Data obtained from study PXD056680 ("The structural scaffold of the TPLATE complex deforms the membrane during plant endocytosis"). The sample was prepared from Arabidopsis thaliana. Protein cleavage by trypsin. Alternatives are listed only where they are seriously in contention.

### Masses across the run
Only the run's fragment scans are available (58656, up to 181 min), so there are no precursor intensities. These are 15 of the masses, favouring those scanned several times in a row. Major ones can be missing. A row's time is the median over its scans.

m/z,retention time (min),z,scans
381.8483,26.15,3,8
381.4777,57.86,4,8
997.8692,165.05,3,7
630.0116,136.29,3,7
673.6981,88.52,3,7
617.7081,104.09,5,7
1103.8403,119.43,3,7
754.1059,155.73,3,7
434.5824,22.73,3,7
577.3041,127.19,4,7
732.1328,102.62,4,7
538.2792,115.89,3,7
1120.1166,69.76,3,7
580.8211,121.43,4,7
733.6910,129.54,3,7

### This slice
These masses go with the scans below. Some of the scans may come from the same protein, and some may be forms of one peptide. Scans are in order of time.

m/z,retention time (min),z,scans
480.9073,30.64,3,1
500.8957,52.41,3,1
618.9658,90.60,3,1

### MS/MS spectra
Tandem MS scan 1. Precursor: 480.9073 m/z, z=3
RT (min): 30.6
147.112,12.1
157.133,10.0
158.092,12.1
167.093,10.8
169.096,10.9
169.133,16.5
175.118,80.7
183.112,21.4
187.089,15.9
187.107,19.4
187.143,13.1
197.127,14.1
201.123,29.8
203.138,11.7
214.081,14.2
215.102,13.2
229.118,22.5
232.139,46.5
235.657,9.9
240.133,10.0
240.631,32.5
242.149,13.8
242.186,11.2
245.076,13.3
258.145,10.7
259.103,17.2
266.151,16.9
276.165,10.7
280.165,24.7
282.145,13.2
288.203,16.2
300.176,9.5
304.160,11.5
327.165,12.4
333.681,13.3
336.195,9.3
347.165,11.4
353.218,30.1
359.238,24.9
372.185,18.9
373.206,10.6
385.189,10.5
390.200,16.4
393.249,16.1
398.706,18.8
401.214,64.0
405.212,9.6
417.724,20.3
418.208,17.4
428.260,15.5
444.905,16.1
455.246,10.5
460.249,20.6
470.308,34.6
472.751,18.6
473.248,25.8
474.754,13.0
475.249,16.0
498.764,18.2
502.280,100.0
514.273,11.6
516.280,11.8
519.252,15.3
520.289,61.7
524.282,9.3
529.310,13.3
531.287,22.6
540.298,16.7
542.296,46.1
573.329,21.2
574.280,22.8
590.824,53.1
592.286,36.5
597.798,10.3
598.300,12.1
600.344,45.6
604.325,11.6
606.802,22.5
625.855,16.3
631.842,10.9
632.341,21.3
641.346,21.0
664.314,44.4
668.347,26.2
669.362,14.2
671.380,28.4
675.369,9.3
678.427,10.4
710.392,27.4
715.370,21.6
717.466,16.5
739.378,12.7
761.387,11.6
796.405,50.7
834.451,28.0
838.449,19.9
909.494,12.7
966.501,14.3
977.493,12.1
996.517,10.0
Possible identities:
* LDESSLGAHLNER, probability 0.99
Source protein: hypothetical protein (AT9943_LOCUS21765, A0A7G2FJE9)
Marked peaks: 175.118 y1, 796.405 y7, 664.314 y12++, 201.123 a2, 668.347 y5, 531.287 y4, 229.118 b2, 606.802 y11++, 398.706 y7++, 498.764 y9++, 418.208 y3, 266.151 y4++, 242.149 int LGA, 909.494 y8, 739.378 y6, 158.092 y1-NH3, 598.300 y11-H2O++ isotope, 304.160 y2, 258.145 int SLG, 455.246 y8++, 597.798 y11-H2O++, 996.517 y9, 240.133 int SLG-H2O

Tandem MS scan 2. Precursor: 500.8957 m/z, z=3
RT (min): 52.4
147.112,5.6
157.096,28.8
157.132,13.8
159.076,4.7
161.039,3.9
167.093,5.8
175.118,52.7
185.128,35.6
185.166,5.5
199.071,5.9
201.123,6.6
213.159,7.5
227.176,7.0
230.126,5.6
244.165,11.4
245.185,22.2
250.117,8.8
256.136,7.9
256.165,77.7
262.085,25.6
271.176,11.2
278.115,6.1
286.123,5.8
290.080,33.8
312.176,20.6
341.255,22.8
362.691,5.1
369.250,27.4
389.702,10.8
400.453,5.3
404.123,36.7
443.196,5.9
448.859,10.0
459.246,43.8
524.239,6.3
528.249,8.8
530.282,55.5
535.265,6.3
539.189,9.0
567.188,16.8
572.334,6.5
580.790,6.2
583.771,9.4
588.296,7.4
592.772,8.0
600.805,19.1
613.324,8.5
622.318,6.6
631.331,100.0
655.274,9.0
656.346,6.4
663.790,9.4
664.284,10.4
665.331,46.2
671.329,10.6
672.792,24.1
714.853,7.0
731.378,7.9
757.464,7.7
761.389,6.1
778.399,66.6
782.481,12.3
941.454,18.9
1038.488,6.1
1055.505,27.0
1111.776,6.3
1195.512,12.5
Possible identities:
* GVC(+57.02)ENYFTAFHR, probability 0.99
Source protein: Syndetin (At2g27900, A0A178VVF6)
Marked peaks: 631.331 y5, 778.399 y6, 530.282 y4, 175.118 y1, 459.246 y3, 404.123 int C(+57.02)EN, 290.080 int C(+57.02)E, 157.096 b2, 1055.505 y8, 262.085 int C(+57.02)E-CO, 672.792 y10++, 312.176 y2, 941.454 y7, 567.188 int C(+57.02)ENY, 389.702 y6++, 664.284 y10-NH3++, 583.771 y9-H2O++, 663.790 b11++, 655.274 b11-NH3++, 528.249 y8++, 250.117 int NY-CO, 613.324 y5-H2O, 592.772 y9++, 1038.488 y8-NH3, 278.115 int NY, 230.126 y3++

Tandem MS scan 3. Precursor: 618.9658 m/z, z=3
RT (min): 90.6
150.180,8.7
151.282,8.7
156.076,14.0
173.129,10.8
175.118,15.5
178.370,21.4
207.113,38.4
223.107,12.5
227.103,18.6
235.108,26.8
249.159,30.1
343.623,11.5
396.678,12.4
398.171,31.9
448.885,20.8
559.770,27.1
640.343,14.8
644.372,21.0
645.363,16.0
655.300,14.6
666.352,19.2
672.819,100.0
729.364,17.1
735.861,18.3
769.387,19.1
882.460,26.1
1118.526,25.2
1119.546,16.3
Possible identities:
* AYYLPETEYVH(+57.02)WAR, probability 0.30
* AYYLPETE(+57.02)YVHWAR, probability 0.05
Source protein: Syndetin (At2g27900, A0A178VVF6), if the peptide is right
Marked peaks, taking the likeliest candidate: 672.819 y10++, 207.113 a2, 398.171 b3, 559.770 y8++, 235.108 b2, 1118.526 y8, 227.103 int PE, 729.364 y11++, 175.118 y1

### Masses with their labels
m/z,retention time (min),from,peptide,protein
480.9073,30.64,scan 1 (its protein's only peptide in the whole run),LDESSLGAHLNER,hypothetical protein (A0A7G2FJE9) (rests on one peptide)
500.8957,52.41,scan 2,GVC(+57.02)ENYFTAFHR,Syndetin (A0A178VVF6)
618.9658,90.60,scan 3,AYYLPETEYVH(+57.02)WAR (only a guess),"Syndetin (A0A178VVF6), if the peptide is right"